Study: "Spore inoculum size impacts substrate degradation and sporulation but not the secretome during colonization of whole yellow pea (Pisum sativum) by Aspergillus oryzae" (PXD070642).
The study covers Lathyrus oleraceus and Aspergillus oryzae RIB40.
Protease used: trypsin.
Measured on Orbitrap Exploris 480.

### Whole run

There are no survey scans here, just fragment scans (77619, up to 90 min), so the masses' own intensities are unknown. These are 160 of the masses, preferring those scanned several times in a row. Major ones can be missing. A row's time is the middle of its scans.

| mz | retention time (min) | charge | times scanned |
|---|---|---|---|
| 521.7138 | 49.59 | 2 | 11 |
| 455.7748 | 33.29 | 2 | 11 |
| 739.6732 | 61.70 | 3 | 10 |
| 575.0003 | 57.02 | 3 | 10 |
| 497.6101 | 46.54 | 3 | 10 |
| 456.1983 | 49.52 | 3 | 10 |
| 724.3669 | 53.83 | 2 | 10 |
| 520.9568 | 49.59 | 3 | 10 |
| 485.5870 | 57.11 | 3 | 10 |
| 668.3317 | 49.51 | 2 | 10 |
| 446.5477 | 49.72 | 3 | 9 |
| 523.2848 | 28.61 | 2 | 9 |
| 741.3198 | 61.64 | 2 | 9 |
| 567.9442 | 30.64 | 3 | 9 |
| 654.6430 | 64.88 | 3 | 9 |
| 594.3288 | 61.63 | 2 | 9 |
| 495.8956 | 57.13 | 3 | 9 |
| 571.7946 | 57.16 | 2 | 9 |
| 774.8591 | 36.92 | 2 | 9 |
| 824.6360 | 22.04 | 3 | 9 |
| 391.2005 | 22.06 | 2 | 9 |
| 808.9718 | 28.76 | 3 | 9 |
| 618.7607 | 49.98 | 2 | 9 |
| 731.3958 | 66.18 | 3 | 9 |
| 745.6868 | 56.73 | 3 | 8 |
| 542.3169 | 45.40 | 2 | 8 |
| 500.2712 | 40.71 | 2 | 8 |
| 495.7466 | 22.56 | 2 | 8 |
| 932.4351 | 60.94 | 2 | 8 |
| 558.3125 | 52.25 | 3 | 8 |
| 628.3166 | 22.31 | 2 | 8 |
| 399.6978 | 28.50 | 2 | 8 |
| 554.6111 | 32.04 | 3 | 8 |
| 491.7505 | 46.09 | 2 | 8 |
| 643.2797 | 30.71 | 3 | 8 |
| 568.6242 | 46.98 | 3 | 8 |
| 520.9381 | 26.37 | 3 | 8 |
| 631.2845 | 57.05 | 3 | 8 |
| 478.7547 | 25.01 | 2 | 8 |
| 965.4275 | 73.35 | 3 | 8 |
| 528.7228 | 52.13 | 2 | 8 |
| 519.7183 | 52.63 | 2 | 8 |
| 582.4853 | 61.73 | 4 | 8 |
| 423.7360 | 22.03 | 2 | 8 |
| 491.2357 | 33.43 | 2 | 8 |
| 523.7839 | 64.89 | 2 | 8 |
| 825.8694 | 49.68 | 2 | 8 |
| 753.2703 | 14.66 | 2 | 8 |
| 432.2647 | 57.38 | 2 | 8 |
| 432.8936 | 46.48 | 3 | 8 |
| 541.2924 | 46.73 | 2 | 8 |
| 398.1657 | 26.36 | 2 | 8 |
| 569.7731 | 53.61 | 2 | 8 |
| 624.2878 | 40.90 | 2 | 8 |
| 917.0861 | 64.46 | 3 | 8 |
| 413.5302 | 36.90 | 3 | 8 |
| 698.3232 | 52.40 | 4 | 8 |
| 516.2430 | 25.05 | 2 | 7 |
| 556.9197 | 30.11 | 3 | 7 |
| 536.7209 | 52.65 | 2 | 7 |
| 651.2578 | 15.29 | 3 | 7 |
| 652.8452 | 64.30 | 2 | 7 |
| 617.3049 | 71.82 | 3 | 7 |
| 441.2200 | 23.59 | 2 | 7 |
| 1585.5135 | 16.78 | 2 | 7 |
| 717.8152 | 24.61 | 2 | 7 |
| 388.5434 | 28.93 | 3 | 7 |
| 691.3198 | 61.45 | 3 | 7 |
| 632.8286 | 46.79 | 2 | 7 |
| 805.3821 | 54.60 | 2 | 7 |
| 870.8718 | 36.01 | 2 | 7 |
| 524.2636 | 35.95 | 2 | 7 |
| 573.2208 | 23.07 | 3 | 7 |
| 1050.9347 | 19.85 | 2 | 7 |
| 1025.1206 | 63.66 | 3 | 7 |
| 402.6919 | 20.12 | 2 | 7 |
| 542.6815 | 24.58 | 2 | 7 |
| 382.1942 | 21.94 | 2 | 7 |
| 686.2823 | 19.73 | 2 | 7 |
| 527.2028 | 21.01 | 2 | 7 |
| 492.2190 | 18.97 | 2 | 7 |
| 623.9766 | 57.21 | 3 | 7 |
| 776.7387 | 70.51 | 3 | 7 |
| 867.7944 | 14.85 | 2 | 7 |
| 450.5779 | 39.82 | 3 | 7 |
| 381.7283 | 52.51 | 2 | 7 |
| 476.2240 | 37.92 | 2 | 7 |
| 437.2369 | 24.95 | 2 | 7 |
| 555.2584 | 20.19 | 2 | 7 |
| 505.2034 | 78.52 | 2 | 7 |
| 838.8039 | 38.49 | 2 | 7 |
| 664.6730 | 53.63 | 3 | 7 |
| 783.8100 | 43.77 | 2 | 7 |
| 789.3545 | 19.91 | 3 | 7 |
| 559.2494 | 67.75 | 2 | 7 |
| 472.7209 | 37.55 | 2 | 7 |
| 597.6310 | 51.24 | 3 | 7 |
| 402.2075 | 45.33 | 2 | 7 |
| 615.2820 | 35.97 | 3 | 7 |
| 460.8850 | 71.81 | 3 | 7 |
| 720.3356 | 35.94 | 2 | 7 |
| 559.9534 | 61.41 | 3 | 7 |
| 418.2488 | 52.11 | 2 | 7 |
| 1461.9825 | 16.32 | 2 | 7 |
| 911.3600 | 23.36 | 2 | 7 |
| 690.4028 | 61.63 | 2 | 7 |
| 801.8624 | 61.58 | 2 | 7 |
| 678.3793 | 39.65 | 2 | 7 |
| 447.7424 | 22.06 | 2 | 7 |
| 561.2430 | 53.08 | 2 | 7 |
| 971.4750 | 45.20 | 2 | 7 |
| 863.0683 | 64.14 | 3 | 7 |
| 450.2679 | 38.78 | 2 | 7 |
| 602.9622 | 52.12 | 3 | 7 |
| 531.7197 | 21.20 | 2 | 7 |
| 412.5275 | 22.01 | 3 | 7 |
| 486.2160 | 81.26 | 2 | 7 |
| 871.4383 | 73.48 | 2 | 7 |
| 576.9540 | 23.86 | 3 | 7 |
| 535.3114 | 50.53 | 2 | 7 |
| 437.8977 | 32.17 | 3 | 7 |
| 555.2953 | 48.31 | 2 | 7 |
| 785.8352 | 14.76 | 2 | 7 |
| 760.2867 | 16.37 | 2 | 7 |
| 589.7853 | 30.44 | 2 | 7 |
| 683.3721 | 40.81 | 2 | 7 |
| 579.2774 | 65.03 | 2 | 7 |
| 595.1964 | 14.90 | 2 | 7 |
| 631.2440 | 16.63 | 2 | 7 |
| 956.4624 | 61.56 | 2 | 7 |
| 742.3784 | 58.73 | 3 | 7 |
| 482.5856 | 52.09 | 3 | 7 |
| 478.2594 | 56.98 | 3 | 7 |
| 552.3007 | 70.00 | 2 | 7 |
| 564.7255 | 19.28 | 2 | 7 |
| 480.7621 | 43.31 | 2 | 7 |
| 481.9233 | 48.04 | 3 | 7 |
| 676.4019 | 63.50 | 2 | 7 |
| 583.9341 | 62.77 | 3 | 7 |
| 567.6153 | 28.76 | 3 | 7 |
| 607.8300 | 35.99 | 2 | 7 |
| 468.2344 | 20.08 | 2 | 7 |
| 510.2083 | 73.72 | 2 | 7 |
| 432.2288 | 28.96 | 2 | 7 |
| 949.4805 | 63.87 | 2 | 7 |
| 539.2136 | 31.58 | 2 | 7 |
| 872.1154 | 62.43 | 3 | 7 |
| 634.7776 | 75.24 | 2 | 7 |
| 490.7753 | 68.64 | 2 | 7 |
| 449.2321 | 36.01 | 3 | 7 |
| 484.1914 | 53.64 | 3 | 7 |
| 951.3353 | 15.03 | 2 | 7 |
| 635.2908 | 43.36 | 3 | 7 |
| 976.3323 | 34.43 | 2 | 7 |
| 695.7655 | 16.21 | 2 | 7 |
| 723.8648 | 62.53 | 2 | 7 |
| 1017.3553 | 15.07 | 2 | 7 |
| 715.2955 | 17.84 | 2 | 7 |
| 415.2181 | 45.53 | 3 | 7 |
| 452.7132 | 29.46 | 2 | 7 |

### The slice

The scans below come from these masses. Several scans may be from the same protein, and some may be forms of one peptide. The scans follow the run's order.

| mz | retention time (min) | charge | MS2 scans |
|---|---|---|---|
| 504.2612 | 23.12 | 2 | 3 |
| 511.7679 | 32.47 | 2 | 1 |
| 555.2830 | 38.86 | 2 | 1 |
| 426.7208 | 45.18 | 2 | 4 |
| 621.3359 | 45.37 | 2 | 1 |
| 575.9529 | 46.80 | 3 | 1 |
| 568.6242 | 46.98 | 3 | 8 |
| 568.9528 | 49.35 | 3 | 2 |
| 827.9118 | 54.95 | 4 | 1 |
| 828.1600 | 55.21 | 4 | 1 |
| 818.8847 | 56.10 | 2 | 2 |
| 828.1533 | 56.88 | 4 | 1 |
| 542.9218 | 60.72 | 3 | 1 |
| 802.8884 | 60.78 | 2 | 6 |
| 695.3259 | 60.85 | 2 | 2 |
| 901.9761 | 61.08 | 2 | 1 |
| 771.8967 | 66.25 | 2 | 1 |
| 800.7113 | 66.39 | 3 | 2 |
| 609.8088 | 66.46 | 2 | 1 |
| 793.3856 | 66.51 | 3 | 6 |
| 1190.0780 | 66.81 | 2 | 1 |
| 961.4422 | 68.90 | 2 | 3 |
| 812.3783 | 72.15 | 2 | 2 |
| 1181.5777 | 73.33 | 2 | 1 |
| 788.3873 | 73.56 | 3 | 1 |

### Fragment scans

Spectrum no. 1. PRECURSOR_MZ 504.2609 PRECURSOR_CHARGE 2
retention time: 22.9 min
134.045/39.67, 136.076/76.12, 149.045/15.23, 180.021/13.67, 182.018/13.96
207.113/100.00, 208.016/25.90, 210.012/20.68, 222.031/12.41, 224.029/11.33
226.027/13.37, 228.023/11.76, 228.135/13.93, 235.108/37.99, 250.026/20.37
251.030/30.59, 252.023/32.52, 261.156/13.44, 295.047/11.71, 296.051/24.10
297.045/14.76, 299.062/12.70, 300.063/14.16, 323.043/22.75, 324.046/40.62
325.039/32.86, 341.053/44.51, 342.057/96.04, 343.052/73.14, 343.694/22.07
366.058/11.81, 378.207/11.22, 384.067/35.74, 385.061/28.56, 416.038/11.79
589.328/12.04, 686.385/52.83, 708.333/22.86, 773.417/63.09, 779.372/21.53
Putative IDs:
#1 AYSPNTLNK (confidence 98%)
From: Catalase B (catB, Q877A8)
Peak annotations: 136.076 Y immonium | 207.113 a2 | 235.108 b2 | 261.156 y2 | 343.694 y6++ | 378.207 y7-H2O++ | 589.328 y5 | 686.385 y6 | 773.417 y7

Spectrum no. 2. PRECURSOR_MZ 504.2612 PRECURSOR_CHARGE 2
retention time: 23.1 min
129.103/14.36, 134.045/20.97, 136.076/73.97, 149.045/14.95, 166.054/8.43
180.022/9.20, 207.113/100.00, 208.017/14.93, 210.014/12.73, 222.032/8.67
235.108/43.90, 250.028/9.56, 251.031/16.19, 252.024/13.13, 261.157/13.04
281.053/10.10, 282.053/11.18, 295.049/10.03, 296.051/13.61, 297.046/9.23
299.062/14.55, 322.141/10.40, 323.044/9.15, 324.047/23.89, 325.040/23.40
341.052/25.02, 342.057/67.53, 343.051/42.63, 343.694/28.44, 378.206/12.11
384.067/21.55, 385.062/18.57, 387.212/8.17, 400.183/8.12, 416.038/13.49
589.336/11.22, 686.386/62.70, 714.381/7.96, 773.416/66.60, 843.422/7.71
The same precursor as scan 1 and at about the same time. Shared peaks include that scan's b2, y2, y5, y6, y6++ and y7.
Putative IDs:
#1 AYSPNTLNK (confidence 95%)
From: Catalase B (catB, Q877A8)
Peak annotations: 129.103 y1-H2O | 136.076 Y immonium | 207.113 a2 | 235.108 b2 | 261.157 y2 | 322.141 b3 | 343.694 y6++ | 378.206 y7-H2O++ | 387.212 y7++ | 400.183 int. SPNT | 589.336 y5 | 686.386 y6 | 773.416 y7

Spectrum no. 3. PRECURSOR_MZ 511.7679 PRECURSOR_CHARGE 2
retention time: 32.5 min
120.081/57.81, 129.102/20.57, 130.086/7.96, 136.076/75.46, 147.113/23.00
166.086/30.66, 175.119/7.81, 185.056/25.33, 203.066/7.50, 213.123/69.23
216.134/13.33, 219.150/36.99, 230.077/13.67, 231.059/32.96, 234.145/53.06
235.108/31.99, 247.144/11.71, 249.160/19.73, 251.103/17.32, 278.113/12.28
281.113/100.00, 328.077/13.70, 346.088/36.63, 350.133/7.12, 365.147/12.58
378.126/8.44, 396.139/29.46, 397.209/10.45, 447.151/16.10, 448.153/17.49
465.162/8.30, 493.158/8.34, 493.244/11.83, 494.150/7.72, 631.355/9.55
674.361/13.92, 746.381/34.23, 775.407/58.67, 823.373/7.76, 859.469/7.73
Putative IDs:
#1 YLDTQLNR (confidence 80%)
From: Catalase B (catB, Q877A8), if the peptide is right
Peak annotations: 136.076 Y immonium | 175.119 y1 | 249.160 a2 | 631.355 y5 | 746.381 y6 | 859.469 y7

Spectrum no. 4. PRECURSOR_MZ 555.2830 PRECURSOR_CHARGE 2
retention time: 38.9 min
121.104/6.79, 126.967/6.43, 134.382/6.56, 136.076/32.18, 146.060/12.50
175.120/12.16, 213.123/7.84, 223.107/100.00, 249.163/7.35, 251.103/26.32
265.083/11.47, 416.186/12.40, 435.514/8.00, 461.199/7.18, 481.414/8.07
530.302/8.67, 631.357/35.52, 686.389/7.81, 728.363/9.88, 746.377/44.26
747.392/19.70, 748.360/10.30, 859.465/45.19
Putative IDs:
#1 SYLDTQLNR (confidence 99%)
From: Catalase B (catB, Q877A8)
Peak annotations: 136.076 Y immonium | 175.120 y1 | 223.107 a2 | 251.103 b2 | 461.199 b4-H2O | 530.302 y4 | 631.357 y5 | 728.363 y6-H2O | 746.377 y6 | 859.465 y7

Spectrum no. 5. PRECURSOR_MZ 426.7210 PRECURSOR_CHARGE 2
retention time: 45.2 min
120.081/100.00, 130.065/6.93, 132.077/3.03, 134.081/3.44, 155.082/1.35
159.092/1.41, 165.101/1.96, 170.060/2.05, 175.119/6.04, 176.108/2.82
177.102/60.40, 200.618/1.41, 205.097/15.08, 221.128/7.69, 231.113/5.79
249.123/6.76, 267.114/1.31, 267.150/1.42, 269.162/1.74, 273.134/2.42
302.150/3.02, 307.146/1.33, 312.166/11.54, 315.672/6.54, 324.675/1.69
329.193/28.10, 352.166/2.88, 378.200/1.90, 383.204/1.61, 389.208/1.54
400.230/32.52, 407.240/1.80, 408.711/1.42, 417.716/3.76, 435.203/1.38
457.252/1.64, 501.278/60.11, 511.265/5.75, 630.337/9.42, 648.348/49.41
Putative IDs:
#1 GFFTAPGR (confidence 99%)
From: Catalase B (catB, Q877A8)
Peak annotations: 120.081 F immonium | 155.082 int. PG | 175.119 y1 | 177.102 a2 | 200.618 y4++ | 205.097 b2 | 221.128 int. FT-CO | 231.113 int. FT-H2O | 249.123 int. FT | 312.166 y3-NH3 | 315.672 y6-H2O++ | 324.675 y6++ | 329.193 y3 | 352.166 b3 | 383.204 y4-NH3 | 389.208 y7-H2O++ | 400.230 y4 | 417.716 prec-H2O++ | 435.203 b4-H2O | 501.278 y5 | 630.337 y6-H2O | 648.348 y6

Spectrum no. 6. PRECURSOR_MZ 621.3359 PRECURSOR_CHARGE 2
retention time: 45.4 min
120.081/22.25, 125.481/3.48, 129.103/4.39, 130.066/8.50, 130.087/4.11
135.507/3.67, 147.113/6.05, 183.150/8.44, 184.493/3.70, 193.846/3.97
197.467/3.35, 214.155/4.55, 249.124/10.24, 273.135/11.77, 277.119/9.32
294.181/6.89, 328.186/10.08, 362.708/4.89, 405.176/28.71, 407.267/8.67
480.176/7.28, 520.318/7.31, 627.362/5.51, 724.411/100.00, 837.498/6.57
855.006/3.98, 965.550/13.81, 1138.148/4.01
Putative IDs:
#1 FEQLPINQPR (confidence 80%)
From: Catalase B (catB, Q877A8), if the peptide is right
Peak annotations: 120.081 F immonium | 249.124 a2 | 277.119 b2 | 362.708 y6++ | 405.176 b3 | 627.362 y5 | 724.411 y6 | 837.498 y7 | 965.550 y8

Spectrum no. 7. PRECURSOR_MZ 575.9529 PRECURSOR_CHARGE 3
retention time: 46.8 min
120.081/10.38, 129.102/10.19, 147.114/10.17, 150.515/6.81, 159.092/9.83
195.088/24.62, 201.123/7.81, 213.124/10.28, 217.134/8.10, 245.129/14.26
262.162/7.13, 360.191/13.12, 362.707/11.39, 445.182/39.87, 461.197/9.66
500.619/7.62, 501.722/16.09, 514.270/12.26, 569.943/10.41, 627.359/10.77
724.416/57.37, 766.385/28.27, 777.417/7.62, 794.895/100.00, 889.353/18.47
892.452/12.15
Putative IDs:
#1 HGGPNFEQLPINQPR with a sodium ion in place of a proton (+21.982 Da) (unlocalised) (confidence 40%)
From: Catalase B (catB, Q877A8), if the peptide is right
Peak annotations: 120.081 F immonium | 195.088 b2 | 362.707 y6++ | 445.182 b8++ | 501.722 b9++ | 514.270 y4 | 569.943 prec-H2O+++ | 627.359 y5 | 724.416 y6 | 766.385 y13++ | 794.895 y14++ | 889.353 b8

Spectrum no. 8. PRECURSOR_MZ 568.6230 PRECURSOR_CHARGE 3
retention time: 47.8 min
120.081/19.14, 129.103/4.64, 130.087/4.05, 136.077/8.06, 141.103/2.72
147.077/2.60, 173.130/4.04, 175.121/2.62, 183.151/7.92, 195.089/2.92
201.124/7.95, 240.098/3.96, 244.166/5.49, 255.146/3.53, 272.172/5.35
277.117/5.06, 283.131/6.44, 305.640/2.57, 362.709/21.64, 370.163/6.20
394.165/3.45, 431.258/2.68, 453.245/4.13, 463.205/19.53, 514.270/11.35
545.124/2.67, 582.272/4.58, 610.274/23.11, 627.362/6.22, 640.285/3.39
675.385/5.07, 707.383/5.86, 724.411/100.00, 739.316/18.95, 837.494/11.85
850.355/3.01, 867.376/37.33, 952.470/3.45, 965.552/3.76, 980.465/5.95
Putative IDs:
#1 HGGPNFEQLPINQPR (confidence 99%)
From: Catalase B (catB, Q877A8)
Peak annotations: 120.081 F immonium | 175.121 y1 | 195.089 b2 | 255.146 y2-NH3 | 272.172 y2 | 277.117 int. FE | 305.640 b6++ | 362.709 y6++ | 370.163 b7++ | 453.245 int. PINQ | 463.205 b5 | 514.270 y4 | 610.274 b6 | 627.362 y5 | 707.383 y6-NH3 | 724.411 y6 | 739.316 b7 | 837.494 y7 | 850.355 b8-NH3 | 867.376 b8 | 952.470 a9 | 965.552 y8 | 980.465 b9

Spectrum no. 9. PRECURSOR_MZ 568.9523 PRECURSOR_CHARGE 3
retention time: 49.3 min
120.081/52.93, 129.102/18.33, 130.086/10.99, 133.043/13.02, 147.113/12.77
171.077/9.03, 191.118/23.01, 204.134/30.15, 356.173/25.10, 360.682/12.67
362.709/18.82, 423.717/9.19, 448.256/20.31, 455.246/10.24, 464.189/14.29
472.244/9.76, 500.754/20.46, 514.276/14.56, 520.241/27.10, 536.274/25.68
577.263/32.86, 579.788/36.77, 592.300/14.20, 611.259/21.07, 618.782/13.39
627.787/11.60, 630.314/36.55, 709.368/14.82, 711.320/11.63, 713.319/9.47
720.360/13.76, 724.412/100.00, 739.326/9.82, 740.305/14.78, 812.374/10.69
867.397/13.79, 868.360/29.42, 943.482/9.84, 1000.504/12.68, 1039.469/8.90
Relative to scan 8, this peptide measures about 0.99 Da heavier. Recurring here: that scan's y4, y6 and y6++. Moved by the same mass: scan 8's b5 to 464.189, b6 to 611.259, b7 to 740.305, b8 to 868.360.
Putative IDs:
#1 HGGPN(deam)FEQLPINQPR (confidence 85%)
From: Catalase B (catB, Q877A8)
Peak annotations: 120.081 F immonium | 362.709 y6++ | 464.189 b5 | 514.276 y4 | 611.259 b6 | 724.412 y6 | 740.305 b7 | 868.360 b8

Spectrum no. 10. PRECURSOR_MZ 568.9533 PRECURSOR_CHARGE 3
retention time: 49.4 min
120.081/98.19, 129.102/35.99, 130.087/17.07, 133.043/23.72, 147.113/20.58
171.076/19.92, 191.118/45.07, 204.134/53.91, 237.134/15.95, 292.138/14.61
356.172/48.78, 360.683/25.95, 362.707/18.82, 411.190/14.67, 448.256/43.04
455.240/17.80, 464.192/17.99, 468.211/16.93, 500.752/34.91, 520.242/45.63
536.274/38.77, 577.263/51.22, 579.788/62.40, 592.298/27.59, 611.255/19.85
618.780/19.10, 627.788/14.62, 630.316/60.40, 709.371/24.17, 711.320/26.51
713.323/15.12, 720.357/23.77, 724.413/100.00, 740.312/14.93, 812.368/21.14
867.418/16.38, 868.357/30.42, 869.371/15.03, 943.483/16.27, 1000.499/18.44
Same precursor as scan 9 and at about the same time. Recurring here: that scan's b5, b6, b7, b8, y6 and y6++.
Putative IDs:
#1 HGGPN(deam)FEQLPINQPR (confidence 50%)
From: Catalase B (catB, Q877A8), if the peptide is right
Peak annotations: 120.081 F immonium | 362.707 y6++ | 464.192 b5 | 611.255 b6 | 724.413 y6 | 740.312 b7 | 868.357 b8

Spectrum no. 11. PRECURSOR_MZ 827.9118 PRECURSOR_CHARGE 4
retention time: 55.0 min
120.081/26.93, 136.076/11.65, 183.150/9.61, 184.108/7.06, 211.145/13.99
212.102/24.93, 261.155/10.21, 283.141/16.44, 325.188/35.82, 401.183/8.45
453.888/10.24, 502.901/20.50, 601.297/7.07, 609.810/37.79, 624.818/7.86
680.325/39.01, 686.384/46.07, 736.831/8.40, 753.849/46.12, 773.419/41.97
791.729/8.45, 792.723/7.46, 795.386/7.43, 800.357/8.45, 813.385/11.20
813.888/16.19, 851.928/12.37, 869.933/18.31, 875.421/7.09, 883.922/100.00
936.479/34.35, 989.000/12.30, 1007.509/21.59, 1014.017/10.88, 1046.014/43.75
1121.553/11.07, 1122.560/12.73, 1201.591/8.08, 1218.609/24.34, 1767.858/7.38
Compared with scan 2, this peptide measures about 2301.11 Da heavier. Recurring here: scan 2's y2, y6 and y7.
Putative IDs:
#1 VPVHNNNRDGAGQM(ox)FIPLNPNAYSPNTLNK (confidence 90%)
From: Catalase B (catB, Q877A8)
Peak annotations: 120.081 F immonium | 136.076 Y immonium | 183.150 int. IP-CO | 184.108 int. NP-CO | 211.145 int. IP | 212.102 int. NP | 261.155 y2 | 283.141 int. PNA | 325.188 int. PLN | 453.888 b13+++ | 502.901 b14+++ | 601.297 y11-NH3++ | 609.810 y11++ | 680.325 b13++ | 686.384 y6 | 753.849 b14++ | 773.419 y7 | 791.729 b22+++ | 875.421 b16-NH3++ | 883.922 b16++ | 936.479 y8 | 989.000 b18++ | 1007.509 y9 | 1046.014 b19++ | 1121.553 y10 | 1122.560 y10 iso1 | 1201.591 y11-NH3 | 1218.609 y11

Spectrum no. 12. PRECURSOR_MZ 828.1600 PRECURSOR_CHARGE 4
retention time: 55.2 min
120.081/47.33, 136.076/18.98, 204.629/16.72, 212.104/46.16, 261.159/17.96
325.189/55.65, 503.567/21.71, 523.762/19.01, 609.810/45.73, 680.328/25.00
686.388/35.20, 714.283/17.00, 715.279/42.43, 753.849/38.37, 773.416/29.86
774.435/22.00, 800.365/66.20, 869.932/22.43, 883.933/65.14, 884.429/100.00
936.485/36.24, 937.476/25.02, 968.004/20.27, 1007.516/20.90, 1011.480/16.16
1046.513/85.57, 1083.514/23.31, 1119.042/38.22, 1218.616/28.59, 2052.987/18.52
Putative IDs:
#1 VPVHNNNRDGAGQM(ox)FIPLNPNAYSPNTLNK with an M+1 precursor (confidence 80%)
#2 VPVHNNNRDGAGQM(ox)FIPLN(deam)PNAYSPNTLNK (confidence 5%)
The 1 Da shift has two readings: isotope or deamidation.
From: Catalase B (catB, Q877A8)
Peak annotations for the leading candidate: 120.081 F immonium | 136.076 Y immonium | 212.104 int. NP | 261.159 y2 | 325.189 int. PLN | 523.762 b9++ | 609.810 y11++ | 680.328 b13++ | 686.388 y6 | 753.849 b14++ | 773.416 y7 | 883.933 b16++ | 884.429 b16++ iso1 | 936.485 y8 | 1007.516 y9 | 1046.513 b9 | 1218.616 y11

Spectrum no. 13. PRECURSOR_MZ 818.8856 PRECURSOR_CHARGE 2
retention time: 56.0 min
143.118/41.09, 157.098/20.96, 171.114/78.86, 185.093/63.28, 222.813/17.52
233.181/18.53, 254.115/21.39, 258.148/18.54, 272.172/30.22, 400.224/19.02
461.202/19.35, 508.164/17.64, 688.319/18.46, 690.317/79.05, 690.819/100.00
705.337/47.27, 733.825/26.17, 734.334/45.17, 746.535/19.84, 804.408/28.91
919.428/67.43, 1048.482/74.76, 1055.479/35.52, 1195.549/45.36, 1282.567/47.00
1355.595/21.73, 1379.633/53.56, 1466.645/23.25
Putative IDs:
#1 AVSPSFEDVW(diox)SQPR (confidence 85%)
From: Catalase B (catB, Q877A8)
Peak annotations: 143.118 a2 | 157.098 int. SP-CO | 171.114 b2 | 185.093 int. SP | 258.148 b3 | 272.172 y2 | 400.224 y3 | 461.202 int. PSFE | 690.317 y11++ | 690.819 y11++ iso1 | 705.337 y5 | 733.825 y12++ | 804.408 y6 | 919.428 y7 | 1048.482 y8 | 1195.549 y9 | 1282.567 y10 | 1379.633 y11 | 1466.645 y12

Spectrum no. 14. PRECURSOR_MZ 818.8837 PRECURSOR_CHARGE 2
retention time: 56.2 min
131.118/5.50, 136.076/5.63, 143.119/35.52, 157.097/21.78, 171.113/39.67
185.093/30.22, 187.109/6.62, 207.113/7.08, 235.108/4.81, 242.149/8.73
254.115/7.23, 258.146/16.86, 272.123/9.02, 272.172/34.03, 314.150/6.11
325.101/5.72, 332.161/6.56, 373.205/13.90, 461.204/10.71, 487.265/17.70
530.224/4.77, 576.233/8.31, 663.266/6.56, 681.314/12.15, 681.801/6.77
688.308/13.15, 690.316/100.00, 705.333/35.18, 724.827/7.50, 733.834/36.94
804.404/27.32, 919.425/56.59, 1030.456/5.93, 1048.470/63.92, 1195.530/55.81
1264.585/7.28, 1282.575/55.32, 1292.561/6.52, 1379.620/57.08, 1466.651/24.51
Same precursor as scan 13 and at about the same time. Shared peaks include that scan's y7, y8, y9, y10, y11, y11++, y12 and y12++.
Putative IDs:
#1 AVSPSFEDVW(diox)SQPR (confidence 90%)
From: Catalase B (catB, Q877A8)
Peak annotations: 143.119 a2 | 157.097 int. SP-CO | 171.113 b2 | 185.093 int. SP | 187.109 int. VS | 207.113 int. SF-CO | 235.108 int. SF | 254.115 int. SPS-H2O | 258.146 b3 | 272.123 int. SPS | 272.172 y2 | 314.150 int. PSF-H2O | 332.161 int. PSF | 461.204 int. PSFE | 487.265 y4 | 576.233 int. PSFED | 681.314 y11-H2O++ | 681.801 y11-NH3++ | 688.308 y5-NH3 | 690.316 y11++ | 705.333 y5 | 724.827 y12-H2O++ | 733.834 y12++ | 804.404 y6 | 919.425 y7 | 1030.456 y8-H2O | 1048.470 y8 | 1195.530 y9 | 1282.575 y10 | 1379.620 y11 | 1466.651 y12

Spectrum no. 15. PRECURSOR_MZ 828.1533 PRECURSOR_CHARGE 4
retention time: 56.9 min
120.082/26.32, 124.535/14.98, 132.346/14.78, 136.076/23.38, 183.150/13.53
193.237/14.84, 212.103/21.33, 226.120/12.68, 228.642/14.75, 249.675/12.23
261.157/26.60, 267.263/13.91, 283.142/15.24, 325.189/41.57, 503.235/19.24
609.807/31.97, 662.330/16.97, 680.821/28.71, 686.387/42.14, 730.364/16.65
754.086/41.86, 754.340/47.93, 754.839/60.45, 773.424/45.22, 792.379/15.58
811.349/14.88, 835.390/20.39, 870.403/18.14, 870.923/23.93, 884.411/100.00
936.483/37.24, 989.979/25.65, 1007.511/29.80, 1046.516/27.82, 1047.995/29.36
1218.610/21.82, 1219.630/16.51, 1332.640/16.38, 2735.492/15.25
Compared with scan 11, this peptide measures about 0.97 Da heavier. Shared peaks include scan 11's y2, y6, y7, y8, y9, y11 and y11++. Shifted by that mass, divided by the ion's charge: scan 11's b13++ to 680.821, b14++ to 754.340, b14+++ to 503.235, b16++ to 884.411, b19++ to 1046.516.
Putative IDs:
#1 VPVHNN(deam)NRDGAGQM(ox)FIPLNPNAYSPNTLNK (confidence 55%)
#2 VPVHN(deam)NNRDGAGQM(ox)FIPLNPNAYSPNTLNK (confidence 20%)
#3 VPVHNNN(deam)RDGAGQM(ox)FIPLNPNAYSPNTLNK (confidence 15%)
The site of the modification is ambiguous.
From: Catalase B (catB, Q877A8)
Peak annotations for the leading candidate: 120.082 F immonium | 136.076 Y immonium | 212.103 int. NP | 261.157 y2 | 283.142 int. PNA | 325.189 int. PLN | 503.235 b14+++ | 609.807 y11++ | 662.330 b6 | 680.821 b13++ | 686.387 y6 | 730.364 b20+++ | 754.340 b14++ | 754.839 b14++ iso1 | 773.424 y7 | 884.411 b16++ | 936.483 y8 | 1007.511 y9 | 1046.516 b19++ | 1218.610 y11 | 1332.640 y12

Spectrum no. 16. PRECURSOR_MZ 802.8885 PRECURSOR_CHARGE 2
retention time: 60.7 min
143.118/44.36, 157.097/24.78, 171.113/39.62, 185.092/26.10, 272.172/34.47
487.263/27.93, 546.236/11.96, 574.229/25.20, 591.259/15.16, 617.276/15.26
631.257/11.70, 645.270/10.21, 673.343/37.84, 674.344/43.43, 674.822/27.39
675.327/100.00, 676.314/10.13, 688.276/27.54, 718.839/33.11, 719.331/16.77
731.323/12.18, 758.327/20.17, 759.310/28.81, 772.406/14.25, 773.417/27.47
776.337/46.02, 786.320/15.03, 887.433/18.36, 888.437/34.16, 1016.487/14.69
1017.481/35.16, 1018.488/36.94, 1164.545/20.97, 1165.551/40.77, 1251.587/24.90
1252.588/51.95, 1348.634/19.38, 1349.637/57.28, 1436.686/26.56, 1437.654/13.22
Relative to scan 14, this peptide measures about 31.99 Da lighter. The peaks in common include scan 14's b2, y2 and y4. Moved by the same mass: scan 14's y5 to 673.343, y6 to 772.406, y7 to 887.433, y8 to 1016.487.
Putative IDs:
#1 AVSPSFEDVWSQPR (confidence 99%)
From: Catalase B (catB, Q877A8)
Peak annotations: 143.118 a2 | 171.113 b2 | 272.172 y2 | 487.263 y4 | 617.276 y10-NH3++ | 673.343 y5 | 772.406 y6 | 887.433 y7 | 1016.487 y8

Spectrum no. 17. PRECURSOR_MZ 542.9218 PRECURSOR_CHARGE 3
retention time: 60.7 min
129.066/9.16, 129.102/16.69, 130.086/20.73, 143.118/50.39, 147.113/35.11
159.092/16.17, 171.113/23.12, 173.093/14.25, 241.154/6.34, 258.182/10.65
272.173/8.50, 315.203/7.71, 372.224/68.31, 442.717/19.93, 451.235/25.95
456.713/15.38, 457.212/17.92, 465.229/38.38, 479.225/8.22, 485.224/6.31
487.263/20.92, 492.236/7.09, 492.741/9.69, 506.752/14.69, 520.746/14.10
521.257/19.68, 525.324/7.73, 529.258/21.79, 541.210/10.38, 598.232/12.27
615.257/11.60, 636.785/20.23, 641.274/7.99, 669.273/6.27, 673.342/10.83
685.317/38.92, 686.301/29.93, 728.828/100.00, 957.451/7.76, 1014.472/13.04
Putative IDs:
#1 AVSPSFEDVWSQPR with a sodium ion in place of a proton (+21.982 Da) (unlocalised) (confidence 40%)
From: Catalase B (catB, Q877A8), if the peptide is right
Peak annotations: 143.118 a2 | 159.092 W immonium | 171.113 b2 | 272.173 y2 | 457.212 y11+++ | 487.263 y4 | 636.785 y10++ | 673.342 y5 | 685.317 y11++ | 728.828 y12++

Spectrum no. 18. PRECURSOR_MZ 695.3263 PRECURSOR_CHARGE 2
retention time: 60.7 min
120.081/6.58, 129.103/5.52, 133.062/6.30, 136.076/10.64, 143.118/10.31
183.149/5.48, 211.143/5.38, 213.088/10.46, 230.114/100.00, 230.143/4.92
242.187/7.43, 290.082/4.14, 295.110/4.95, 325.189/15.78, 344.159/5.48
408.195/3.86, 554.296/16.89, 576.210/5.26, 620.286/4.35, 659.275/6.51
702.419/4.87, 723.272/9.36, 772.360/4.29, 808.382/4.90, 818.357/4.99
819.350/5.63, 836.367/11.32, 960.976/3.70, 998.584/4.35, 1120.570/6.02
Putative IDs:
#1 DGAGQM(ox)FIPLNPN (confidence 99%)
From: Catalase B (catB, Q877A8)
Peak annotations: 120.081 F immonium | 133.062 y1 | 183.149 int. IP-CO | 211.143 int. IP | 213.088 y2-NH3 | 230.114 y2 | 295.110 int. M(ox)F | 325.189 int. PLN | 344.159 y3 | 408.195 int. M(ox)FI | 554.296 y5 | 576.210 b6 | 723.272 b7 | 818.357 b8-H2O | 819.350 b8-NH3 | 836.367 b8

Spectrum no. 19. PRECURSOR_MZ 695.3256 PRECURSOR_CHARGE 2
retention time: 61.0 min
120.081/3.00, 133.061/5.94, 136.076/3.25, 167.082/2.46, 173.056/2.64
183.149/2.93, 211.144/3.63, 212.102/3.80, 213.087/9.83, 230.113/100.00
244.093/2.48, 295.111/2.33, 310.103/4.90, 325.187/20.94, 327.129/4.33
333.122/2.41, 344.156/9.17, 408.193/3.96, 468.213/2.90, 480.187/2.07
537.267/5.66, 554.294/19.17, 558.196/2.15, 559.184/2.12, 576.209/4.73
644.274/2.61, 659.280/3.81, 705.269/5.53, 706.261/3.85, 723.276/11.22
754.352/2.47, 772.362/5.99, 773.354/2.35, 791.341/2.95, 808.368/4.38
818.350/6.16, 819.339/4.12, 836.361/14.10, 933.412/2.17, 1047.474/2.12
The same precursor as scan 18 and at about the same time. Recurring here: scan 18's b6, b7, b8, y1, y2, y3 and y5.
Putative IDs:
#1 DGAGQM(ox)FIPLNPN (confidence 99%)
From: Catalase B (catB, Q877A8)
Peak annotations: 120.081 F immonium | 133.061 y1 | 173.056 b2 | 183.149 int. IP-CO | 211.144 int. IP | 212.102 y2-H2O | 213.087 y2-NH3 | 230.113 y2 | 244.093 b3 | 295.111 int. M(ox)F | 325.187 int. PLN | 327.129 y3-NH3 | 333.122 int. GQM(ox) | 344.156 y3 | 408.193 int. M(ox)FI | 537.267 y5-NH3 | 554.294 y5 | 558.196 b6-H2O | 559.184 b6-NH3 | 576.209 b6 | 659.280 b7-CH4SO | 705.269 b7-H2O | 723.276 b7 | 772.362 b8-CH4SO | 808.368 a8 | 818.350 b8-H2O | 819.339 b8-NH3 | 836.361 b8 | 933.412 b9

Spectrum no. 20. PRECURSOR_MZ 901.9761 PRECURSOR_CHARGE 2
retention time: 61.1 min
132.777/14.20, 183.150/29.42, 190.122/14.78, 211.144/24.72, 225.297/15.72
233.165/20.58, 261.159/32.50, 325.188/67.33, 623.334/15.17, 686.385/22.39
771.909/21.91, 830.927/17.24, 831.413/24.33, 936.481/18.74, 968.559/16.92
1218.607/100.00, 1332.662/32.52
Against scan 11, this peptide measures about 1505.68 Da lighter. Shared peaks include scan 11's y6, y8 and y11.
Putative IDs:
#1 FIPLNPNAYSPNTLNK (confidence 90%)
From: Catalase B (catB, Q877A8)
Peak annotations: 183.150 int. IP-CO | 211.144 int. IP | 233.165 a2 | 261.159 b2 | 325.188 int. PLN | 686.385 y6 | 771.909 y14++ | 936.481 y8 | 1218.607 y11 | 1332.662 y12

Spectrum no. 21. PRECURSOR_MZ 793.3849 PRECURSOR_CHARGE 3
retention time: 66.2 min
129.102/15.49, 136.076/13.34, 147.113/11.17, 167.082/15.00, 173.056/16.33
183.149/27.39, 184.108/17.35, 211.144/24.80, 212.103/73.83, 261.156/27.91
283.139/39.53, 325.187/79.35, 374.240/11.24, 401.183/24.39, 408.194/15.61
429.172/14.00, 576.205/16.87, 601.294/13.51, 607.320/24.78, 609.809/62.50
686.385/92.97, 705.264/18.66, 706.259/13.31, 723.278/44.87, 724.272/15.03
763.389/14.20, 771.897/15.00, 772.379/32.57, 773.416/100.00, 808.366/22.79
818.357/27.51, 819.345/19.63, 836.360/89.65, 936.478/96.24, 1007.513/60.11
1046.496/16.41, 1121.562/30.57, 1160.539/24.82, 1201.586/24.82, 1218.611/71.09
Against scan 11, the neutral mass is about 930.49 Da lighter. Recurring here: scan 11's y2, y6, y7, y8, y9, y10, y11 and y11++.
Putative IDs:
#1 DGAGQM(ox)FIPLNPNAYSPNTLNK (confidence 99%)
From: Catalase B (catB, Q877A8)
Peak annotations: 129.102 y1-H2O | 136.076 Y immonium | 147.113 y1 | 173.056 b2 | 183.149 int. IP-CO | 184.108 int. NP-CO | 211.144 int. IP | 212.103 int. NP | 261.156 y2 | 283.139 int. PNA | 325.187 int. PLN | 374.240 y3 | 408.194 int. M(ox)FI | 429.172 b5 | 576.205 b6 | 601.294 y11-NH3++ | 607.320 int. PLNPNA | 609.809 y11++ | 686.385 y6 | 705.264 b7-H2O | 706.259 b7-NH3 | 723.278 b7 | 763.389 y14-NH3++ | 771.897 y14++ | 773.416 y7 | 808.366 a8 | 818.357 b8-H2O | 836.360 b8 | 936.478 y8 | 1007.513 y9 | 1046.496 b10 | 1121.562 y10 | 1160.539 b11 | 1201.586 y11-NH3 | 1218.611 y11

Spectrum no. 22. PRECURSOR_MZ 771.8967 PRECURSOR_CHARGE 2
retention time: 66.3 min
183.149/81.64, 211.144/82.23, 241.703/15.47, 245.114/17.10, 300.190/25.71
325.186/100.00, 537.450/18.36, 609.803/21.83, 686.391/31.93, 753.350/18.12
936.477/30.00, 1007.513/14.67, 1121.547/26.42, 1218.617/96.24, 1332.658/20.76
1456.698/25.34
Against scan 20, this peptide measures about 260.16 Da lighter. Shared peaks include that scan's y6, y8, y11 and y12.
Putative IDs:
#1 PLNPNAYSPNTLNK (confidence 90%)
From: Catalase B (catB, Q877A8)
Peak annotations: 183.149 a2 | 211.144 b2 | 325.186 b3 | 609.803 y11++ | 686.391 y6 | 753.350 b7-NH3 | 936.477 y8 | 1007.513 y9 | 1121.547 y10 | 1218.617 y11 | 1332.658 y12

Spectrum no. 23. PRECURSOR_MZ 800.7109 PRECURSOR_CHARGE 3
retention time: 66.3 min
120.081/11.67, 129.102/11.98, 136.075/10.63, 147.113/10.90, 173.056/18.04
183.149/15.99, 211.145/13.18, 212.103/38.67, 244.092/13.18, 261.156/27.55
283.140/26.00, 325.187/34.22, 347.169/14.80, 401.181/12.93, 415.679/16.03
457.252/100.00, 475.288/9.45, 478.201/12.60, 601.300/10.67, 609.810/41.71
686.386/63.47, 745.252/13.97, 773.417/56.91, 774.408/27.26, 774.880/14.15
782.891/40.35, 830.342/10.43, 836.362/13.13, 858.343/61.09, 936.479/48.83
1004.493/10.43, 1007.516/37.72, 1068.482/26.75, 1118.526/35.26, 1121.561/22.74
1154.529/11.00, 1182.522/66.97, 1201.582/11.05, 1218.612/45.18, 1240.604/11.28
Putative IDs: unassigned

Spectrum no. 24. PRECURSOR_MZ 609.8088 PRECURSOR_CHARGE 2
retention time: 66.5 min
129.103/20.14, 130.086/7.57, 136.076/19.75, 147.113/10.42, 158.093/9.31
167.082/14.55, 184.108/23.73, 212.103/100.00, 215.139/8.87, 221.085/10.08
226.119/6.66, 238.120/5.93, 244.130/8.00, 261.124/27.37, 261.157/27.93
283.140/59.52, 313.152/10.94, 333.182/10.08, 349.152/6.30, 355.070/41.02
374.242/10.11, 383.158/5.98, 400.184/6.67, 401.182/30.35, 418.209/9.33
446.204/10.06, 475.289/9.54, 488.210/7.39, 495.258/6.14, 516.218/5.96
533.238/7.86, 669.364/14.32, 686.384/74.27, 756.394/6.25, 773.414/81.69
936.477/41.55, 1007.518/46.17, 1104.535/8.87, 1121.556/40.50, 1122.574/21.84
Compared with scan 2, the neutral mass is about 211.10 Da heavier. Shared peaks include scan 2's y2, y6 and y7. Moved by the same mass: scan 2's b2 to 446.204 (b4 here), b3 to 533.238 (b5 here).
Putative IDs:
#1 PNAYSPNTLNK (confidence 99%)
From: Catalase B (catB, Q877A8)
Peak annotations: 129.103 y1-H2O | 130.086 y1-NH3 | 136.076 Y immonium | 147.113 y1 | 184.108 a2 | 212.103 b2 | 215.139 int. TL | 244.130 y2-NH3 | 261.157 y2 | 283.140 b3 | 313.152 int. PNT | 349.152 int. NAY | 374.242 y3 | 400.184 int. SPNT | 418.209 a4 | 446.204 b4 | 475.289 y4 | 495.258 y9-H2O++ | 533.238 b5 | 669.364 y6-NH3 | 686.384 y6 | 756.394 y7-NH3 | 773.414 y7 | 936.477 y8 | 1007.518 y9 | 1104.535 y10-NH3 | 1121.556 y10

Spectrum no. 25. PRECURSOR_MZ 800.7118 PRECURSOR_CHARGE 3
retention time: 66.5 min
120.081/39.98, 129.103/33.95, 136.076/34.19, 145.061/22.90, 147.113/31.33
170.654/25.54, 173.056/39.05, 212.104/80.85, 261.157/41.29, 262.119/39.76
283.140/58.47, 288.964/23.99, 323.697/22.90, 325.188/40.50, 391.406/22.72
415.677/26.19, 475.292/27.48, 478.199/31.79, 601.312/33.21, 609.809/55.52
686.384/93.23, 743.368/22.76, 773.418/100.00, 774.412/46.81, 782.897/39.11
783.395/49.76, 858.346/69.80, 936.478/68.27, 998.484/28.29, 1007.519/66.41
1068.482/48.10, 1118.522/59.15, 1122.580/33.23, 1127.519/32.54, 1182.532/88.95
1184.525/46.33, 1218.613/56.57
Putative IDs:
#1 DGAGQM(ox)FIPLNPNAYSPNTLNK with a sodium ion in place of a proton (+21.982 Da) (unlocalised) (confidence 40%)
From: Catalase B (catB, Q877A8), if the peptide is right
Peak annotations: 120.081 F immonium | 129.103 y1-H2O | 136.076 Y immonium | 147.113 y1 | 212.104 int. NP | 261.157 y2 | 283.140 int. PNA | 325.188 int. PLN | 475.292 y4 | 609.809 y11++ | 686.384 y6 | 773.418 y7 | 858.346 b8 | 936.478 y8 | 1007.519 y9 | 1068.482 b10 | 1118.522 b11-CH4SO | 1182.532 b11 | 1218.613 y11

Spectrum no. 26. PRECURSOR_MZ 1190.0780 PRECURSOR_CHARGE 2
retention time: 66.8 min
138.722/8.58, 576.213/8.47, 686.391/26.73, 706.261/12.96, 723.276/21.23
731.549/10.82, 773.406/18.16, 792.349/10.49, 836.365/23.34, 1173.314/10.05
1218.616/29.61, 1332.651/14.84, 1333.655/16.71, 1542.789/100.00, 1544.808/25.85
Putative IDs:
#1 DGAGQM(ox)FIPLNPNAYSPNTLNK with an M+1 precursor (confidence 90%)
From: Catalase B (catB, Q877A8)
Peak annotations: 576.213 b6 | 686.391 y6 | 706.261 b7-NH3 | 723.276 b7 | 773.406 y7 | 836.365 b8 | 1218.616 y11 | 1332.651 y12 | 1333.655 y12 iso1 | 1542.789 y14

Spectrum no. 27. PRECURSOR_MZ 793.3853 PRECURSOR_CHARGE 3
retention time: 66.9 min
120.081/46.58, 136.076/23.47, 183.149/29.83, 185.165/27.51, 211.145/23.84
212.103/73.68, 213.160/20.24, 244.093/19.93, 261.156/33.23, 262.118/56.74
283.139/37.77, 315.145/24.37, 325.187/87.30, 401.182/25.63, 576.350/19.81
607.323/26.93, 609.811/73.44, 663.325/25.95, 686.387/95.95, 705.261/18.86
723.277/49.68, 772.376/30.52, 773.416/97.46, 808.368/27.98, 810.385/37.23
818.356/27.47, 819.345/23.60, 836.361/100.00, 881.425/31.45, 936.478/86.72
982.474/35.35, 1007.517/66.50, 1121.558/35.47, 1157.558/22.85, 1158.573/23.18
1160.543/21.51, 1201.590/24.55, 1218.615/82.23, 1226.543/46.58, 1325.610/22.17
Same precursor as scan 21. Recurring here: that scan's y2, y6, y7, y8, y9, y10, y11 and y11++.
Putative IDs:
#1 DGAGQM(ox)FIPLNPNAYSPNTLNK (confidence 90%)
From: Catalase B (catB, Q877A8)
Peak annotations: 120.081 F immonium | 136.076 Y immonium | 183.149 int. IP-CO | 211.145 int. IP | 212.103 int. NP | 244.093 b3 | 261.156 y2 | 283.139 int. PNA | 325.187 int. PLN | 607.323 int. PLNPNA | 609.811 y11++ | 686.387 y6 | 705.261 b7-H2O | 723.277 b7 | 773.416 y7 | 808.368 a8 | 818.356 b8-H2O | 836.361 b8 | 936.478 y8 | 1007.517 y9 | 1121.558 y10 | 1160.543 b11 | 1201.590 y11-NH3 | 1218.615 y11

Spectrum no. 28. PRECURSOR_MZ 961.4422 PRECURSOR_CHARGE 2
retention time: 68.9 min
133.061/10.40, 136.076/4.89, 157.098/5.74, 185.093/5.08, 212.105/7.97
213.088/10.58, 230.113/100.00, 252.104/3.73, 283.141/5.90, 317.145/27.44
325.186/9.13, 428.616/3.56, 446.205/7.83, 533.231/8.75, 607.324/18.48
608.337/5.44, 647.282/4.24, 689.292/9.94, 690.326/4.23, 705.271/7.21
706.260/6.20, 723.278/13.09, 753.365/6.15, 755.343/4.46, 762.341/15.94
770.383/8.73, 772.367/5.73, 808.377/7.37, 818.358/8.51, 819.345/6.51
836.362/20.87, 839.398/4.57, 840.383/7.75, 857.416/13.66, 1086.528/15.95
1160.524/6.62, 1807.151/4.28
Relative to scan 21, the neutral mass is about 456.26 Da lighter. Recurring here: scan 21's b7 and b8. Moved by the same mass: that scan's y7 to 317.145 (y3 here), y11 to 762.341 (y7 here).
Putative IDs:
#1 DGAGQM(ox)FIPLNPNAYSPN (confidence 90%)
From: Catalase B (catB, Q877A8)
Peak annotations: 133.061 y1 | 136.076 Y immonium | 157.098 int. SP-CO | 185.093 int. SP | 212.105 y2-H2O | 213.088 y2-NH3 | 230.113 y2 | 283.141 int. PNA | 317.145 y3 | 325.186 int. PLN | 446.205 int. PNAY | 533.231 y5-H2O | 607.324 int. PLNPNA | 647.282 y6-H2O | 705.271 b7-H2O | 723.278 b7 | 762.341 y7 | 772.367 b8-CH4SO | 818.358 b8-H2O | 819.345 b8-NH3 | 836.362 b8 | 1086.528 y10

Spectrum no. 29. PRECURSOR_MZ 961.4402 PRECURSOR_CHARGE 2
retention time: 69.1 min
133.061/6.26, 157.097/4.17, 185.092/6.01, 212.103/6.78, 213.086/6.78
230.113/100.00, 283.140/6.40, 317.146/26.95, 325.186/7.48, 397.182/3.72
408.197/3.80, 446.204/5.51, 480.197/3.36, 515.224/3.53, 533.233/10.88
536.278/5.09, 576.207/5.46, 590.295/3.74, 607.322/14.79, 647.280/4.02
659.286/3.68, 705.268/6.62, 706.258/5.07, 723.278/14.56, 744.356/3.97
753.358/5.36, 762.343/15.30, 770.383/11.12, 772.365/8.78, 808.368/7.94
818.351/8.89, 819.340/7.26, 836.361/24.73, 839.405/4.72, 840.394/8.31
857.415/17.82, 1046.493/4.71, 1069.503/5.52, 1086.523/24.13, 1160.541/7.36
The same precursor as scan 28 and at about the same time. The peaks in common include scan 28's b7, b8, y1, y2, y3, y7 and y10.
Putative IDs:
#1 DGAGQM(ox)FIPLNPNAYSPN (confidence 90%)
From: Catalase B (catB, Q877A8)
Peak annotations: 133.061 y1 | 157.097 int. SP-CO | 185.092 int. SP | 212.103 y2-H2O | 213.086 y2-NH3 | 230.113 y2 | 283.140 int. PNA | 317.146 y3 | 325.186 int. PLN | 397.182 int. NPNA | 408.197 int. M(ox)FI | 446.204 int. PNAY | 533.233 y5-H2O | 576.207 b6 | 607.322 int. PLNPNA | 647.280 y6-H2O | 705.268 b7-H2O | 723.278 b7 | 762.343 y7 | 772.365 b8-CH4SO | 808.368 a8 | 818.351 b8-H2O | 819.340 b8-NH3 | 836.361 b8 | 1046.493 b10 | 1069.503 y10-NH3 | 1086.523 y10 | 1160.541 b11

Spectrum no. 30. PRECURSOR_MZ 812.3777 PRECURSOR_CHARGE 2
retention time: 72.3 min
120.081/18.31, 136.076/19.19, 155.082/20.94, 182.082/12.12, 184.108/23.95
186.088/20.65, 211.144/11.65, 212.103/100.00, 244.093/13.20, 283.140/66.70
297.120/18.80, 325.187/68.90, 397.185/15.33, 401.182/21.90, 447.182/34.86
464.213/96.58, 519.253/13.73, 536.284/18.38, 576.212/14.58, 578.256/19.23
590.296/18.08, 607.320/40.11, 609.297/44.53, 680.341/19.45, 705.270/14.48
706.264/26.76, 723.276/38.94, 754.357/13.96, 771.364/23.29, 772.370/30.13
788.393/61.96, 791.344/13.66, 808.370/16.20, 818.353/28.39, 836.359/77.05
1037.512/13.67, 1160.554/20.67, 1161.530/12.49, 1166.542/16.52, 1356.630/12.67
Against scan 18, this peptide measures about 234.10 Da heavier. Recurring here: that scan's b6, b7 and b8. Moved by the same mass: scan 18's y2 to 464.213 (y4 here), y3 to 578.256 (y5 here), y5 to 788.393 (y7 here).
Putative IDs:
#1 DGAGQM(ox)FIPLNPNAY (confidence 99%)
From: Catalase B (catB, Q877A8)
Peak annotations: 120.081 F immonium | 136.076 Y immonium | 182.082 y1 | 184.108 int. NP-CO | 186.088 int. GQ | 211.144 int. IP | 212.103 int. NP | 244.093 b3 | 283.140 int. PNA | 325.187 int. PLN | 397.185 int. NPNA | 447.182 y4-NH3 | 464.213 y4 | 536.284 int. PLNPN | 576.212 b6 | 578.256 y5 | 607.320 int. PLNPNA | 705.270 b7-H2O | 723.276 b7 | 771.364 y7-NH3 | 788.393 y7 | 808.370 a8 | 818.353 b8-H2O | 836.359 b8

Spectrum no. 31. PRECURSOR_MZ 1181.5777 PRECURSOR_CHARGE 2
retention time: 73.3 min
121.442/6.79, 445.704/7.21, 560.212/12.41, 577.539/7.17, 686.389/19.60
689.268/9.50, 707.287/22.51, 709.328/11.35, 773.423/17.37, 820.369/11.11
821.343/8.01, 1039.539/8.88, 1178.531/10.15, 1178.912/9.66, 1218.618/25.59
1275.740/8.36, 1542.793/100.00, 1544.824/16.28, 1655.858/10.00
Relative to scan 21, this peptide measures about 15.99 Da lighter. The peaks in common include that scan's y6, y7 and y11. Shifted by that mass: scan 21's b6 to 560.212, b7 to 707.287, b8 to 820.369.
Putative IDs:
#1 DGAGQMFIPLNPNAYSPNTLNK (confidence 90%)
From: Catalase B (catB, Q877A8)
Peak annotations: 560.212 b6 | 686.389 y6 | 689.268 b7-H2O | 707.287 b7 | 773.423 y7 | 820.369 b8 | 1218.618 y11 | 1542.793 y14 | 1655.858 y15

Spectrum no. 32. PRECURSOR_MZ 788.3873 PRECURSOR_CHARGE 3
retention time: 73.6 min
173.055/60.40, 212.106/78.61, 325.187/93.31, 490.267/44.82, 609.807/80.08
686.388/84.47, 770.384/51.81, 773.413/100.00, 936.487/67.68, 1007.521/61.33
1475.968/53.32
Putative IDs:
#1 DGAGQMFIPLNPNAYSPNTLNK with an M+1 precursor (confidence 85%)
From: Catalase B (catB, Q877A8)
Peak annotations: 173.055 b2 | 325.187 int. PLN | 609.807 y11++ | 686.388 y6 | 773.413 y7 | 936.487 y8 | 1007.521 y9

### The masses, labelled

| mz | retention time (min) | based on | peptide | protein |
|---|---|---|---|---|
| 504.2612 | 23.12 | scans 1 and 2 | AYSPNTLNK | catB |
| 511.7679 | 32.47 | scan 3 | YLDTQLNR (uncertain) | catB, if the peptide is right |
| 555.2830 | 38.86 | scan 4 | SYLDTQLNR | catB |
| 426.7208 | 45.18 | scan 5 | GFFTAPGR | catB |
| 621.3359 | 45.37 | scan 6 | FEQLPINQPR (uncertain) | catB, if the peptide is right |
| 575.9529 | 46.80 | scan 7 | HGGPNFEQLPINQPR with a sodium ion in place of a proton (+21.982 Da) (unlocalised) (only a guess) | catB, if the peptide is right |
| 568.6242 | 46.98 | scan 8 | HGGPNFEQLPINQPR | catB |
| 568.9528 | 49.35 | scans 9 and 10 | HGGPN(deam)FEQLPINQPR | catB |
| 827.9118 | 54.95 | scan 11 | VPVHNNNRDGAGQM(ox)FIPLNPNAYSPNTLNK | catB |
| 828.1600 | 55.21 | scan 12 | VPVHNNNRDGAGQM(ox)FIPLNPNAYSPNTLNK with an M+1 precursor (uncertain) | catB |
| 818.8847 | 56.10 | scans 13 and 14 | AVSPSFEDVW(diox)SQPR | catB |
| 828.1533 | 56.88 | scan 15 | VPVHNN(deam)NRDGAGQM(ox)FIPLNPNAYSPNTLNK (site uncertain) | catB |
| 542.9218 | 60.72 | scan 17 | AVSPSFEDVWSQPR with a sodium ion in place of a proton (+21.982 Da); the site is not settled (only a guess) | catB, if the peptide is right |
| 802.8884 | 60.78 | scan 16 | AVSPSFEDVWSQPR | catB |
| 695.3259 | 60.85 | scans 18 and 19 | DGAGQM(ox)FIPLNPN | catB |
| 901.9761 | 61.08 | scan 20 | FIPLNPNAYSPNTLNK | catB |
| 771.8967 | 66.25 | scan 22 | PLNPNAYSPNTLNK | catB |
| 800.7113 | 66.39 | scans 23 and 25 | DGAGQM(ox)FIPLNPNAYSPNTLNK, carrying a sodium ion in place of a proton (+21.982 Da) at an undetermined site (only a guess) | catB, if the peptide is right |
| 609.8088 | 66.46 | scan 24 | PNAYSPNTLNK | catB |
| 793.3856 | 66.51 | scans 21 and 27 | DGAGQM(ox)FIPLNPNAYSPNTLNK | catB |
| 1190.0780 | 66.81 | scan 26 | DGAGQM(ox)FIPLNPNAYSPNTLNK with an M+1 precursor | catB |
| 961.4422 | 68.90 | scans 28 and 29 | DGAGQM(ox)FIPLNPNAYSPN | catB |
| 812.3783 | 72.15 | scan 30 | DGAGQM(ox)FIPLNPNAY | catB |
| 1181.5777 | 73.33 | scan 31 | DGAGQMFIPLNPNAYSPNTLNK | catB |
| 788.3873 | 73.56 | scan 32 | DGAGQMFIPLNPNAYSPNTLNK with an M+1 precursor | catB |

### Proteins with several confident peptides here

- Scans 1, 2, 4, 5, 8, 9, 11, 12, 13, 14, 15, 16, 18, 19, 20, 21, 22, 24, 26, 27, 28, 29, 30, 31 and 32: 13 peptides of Catalase B (catB, Q877A8). These scans cover residues 387-440, 453-460 and 469-482 of its 725 residues. Scans 3, 6, 7, 10, 17 and 25 may belong here too.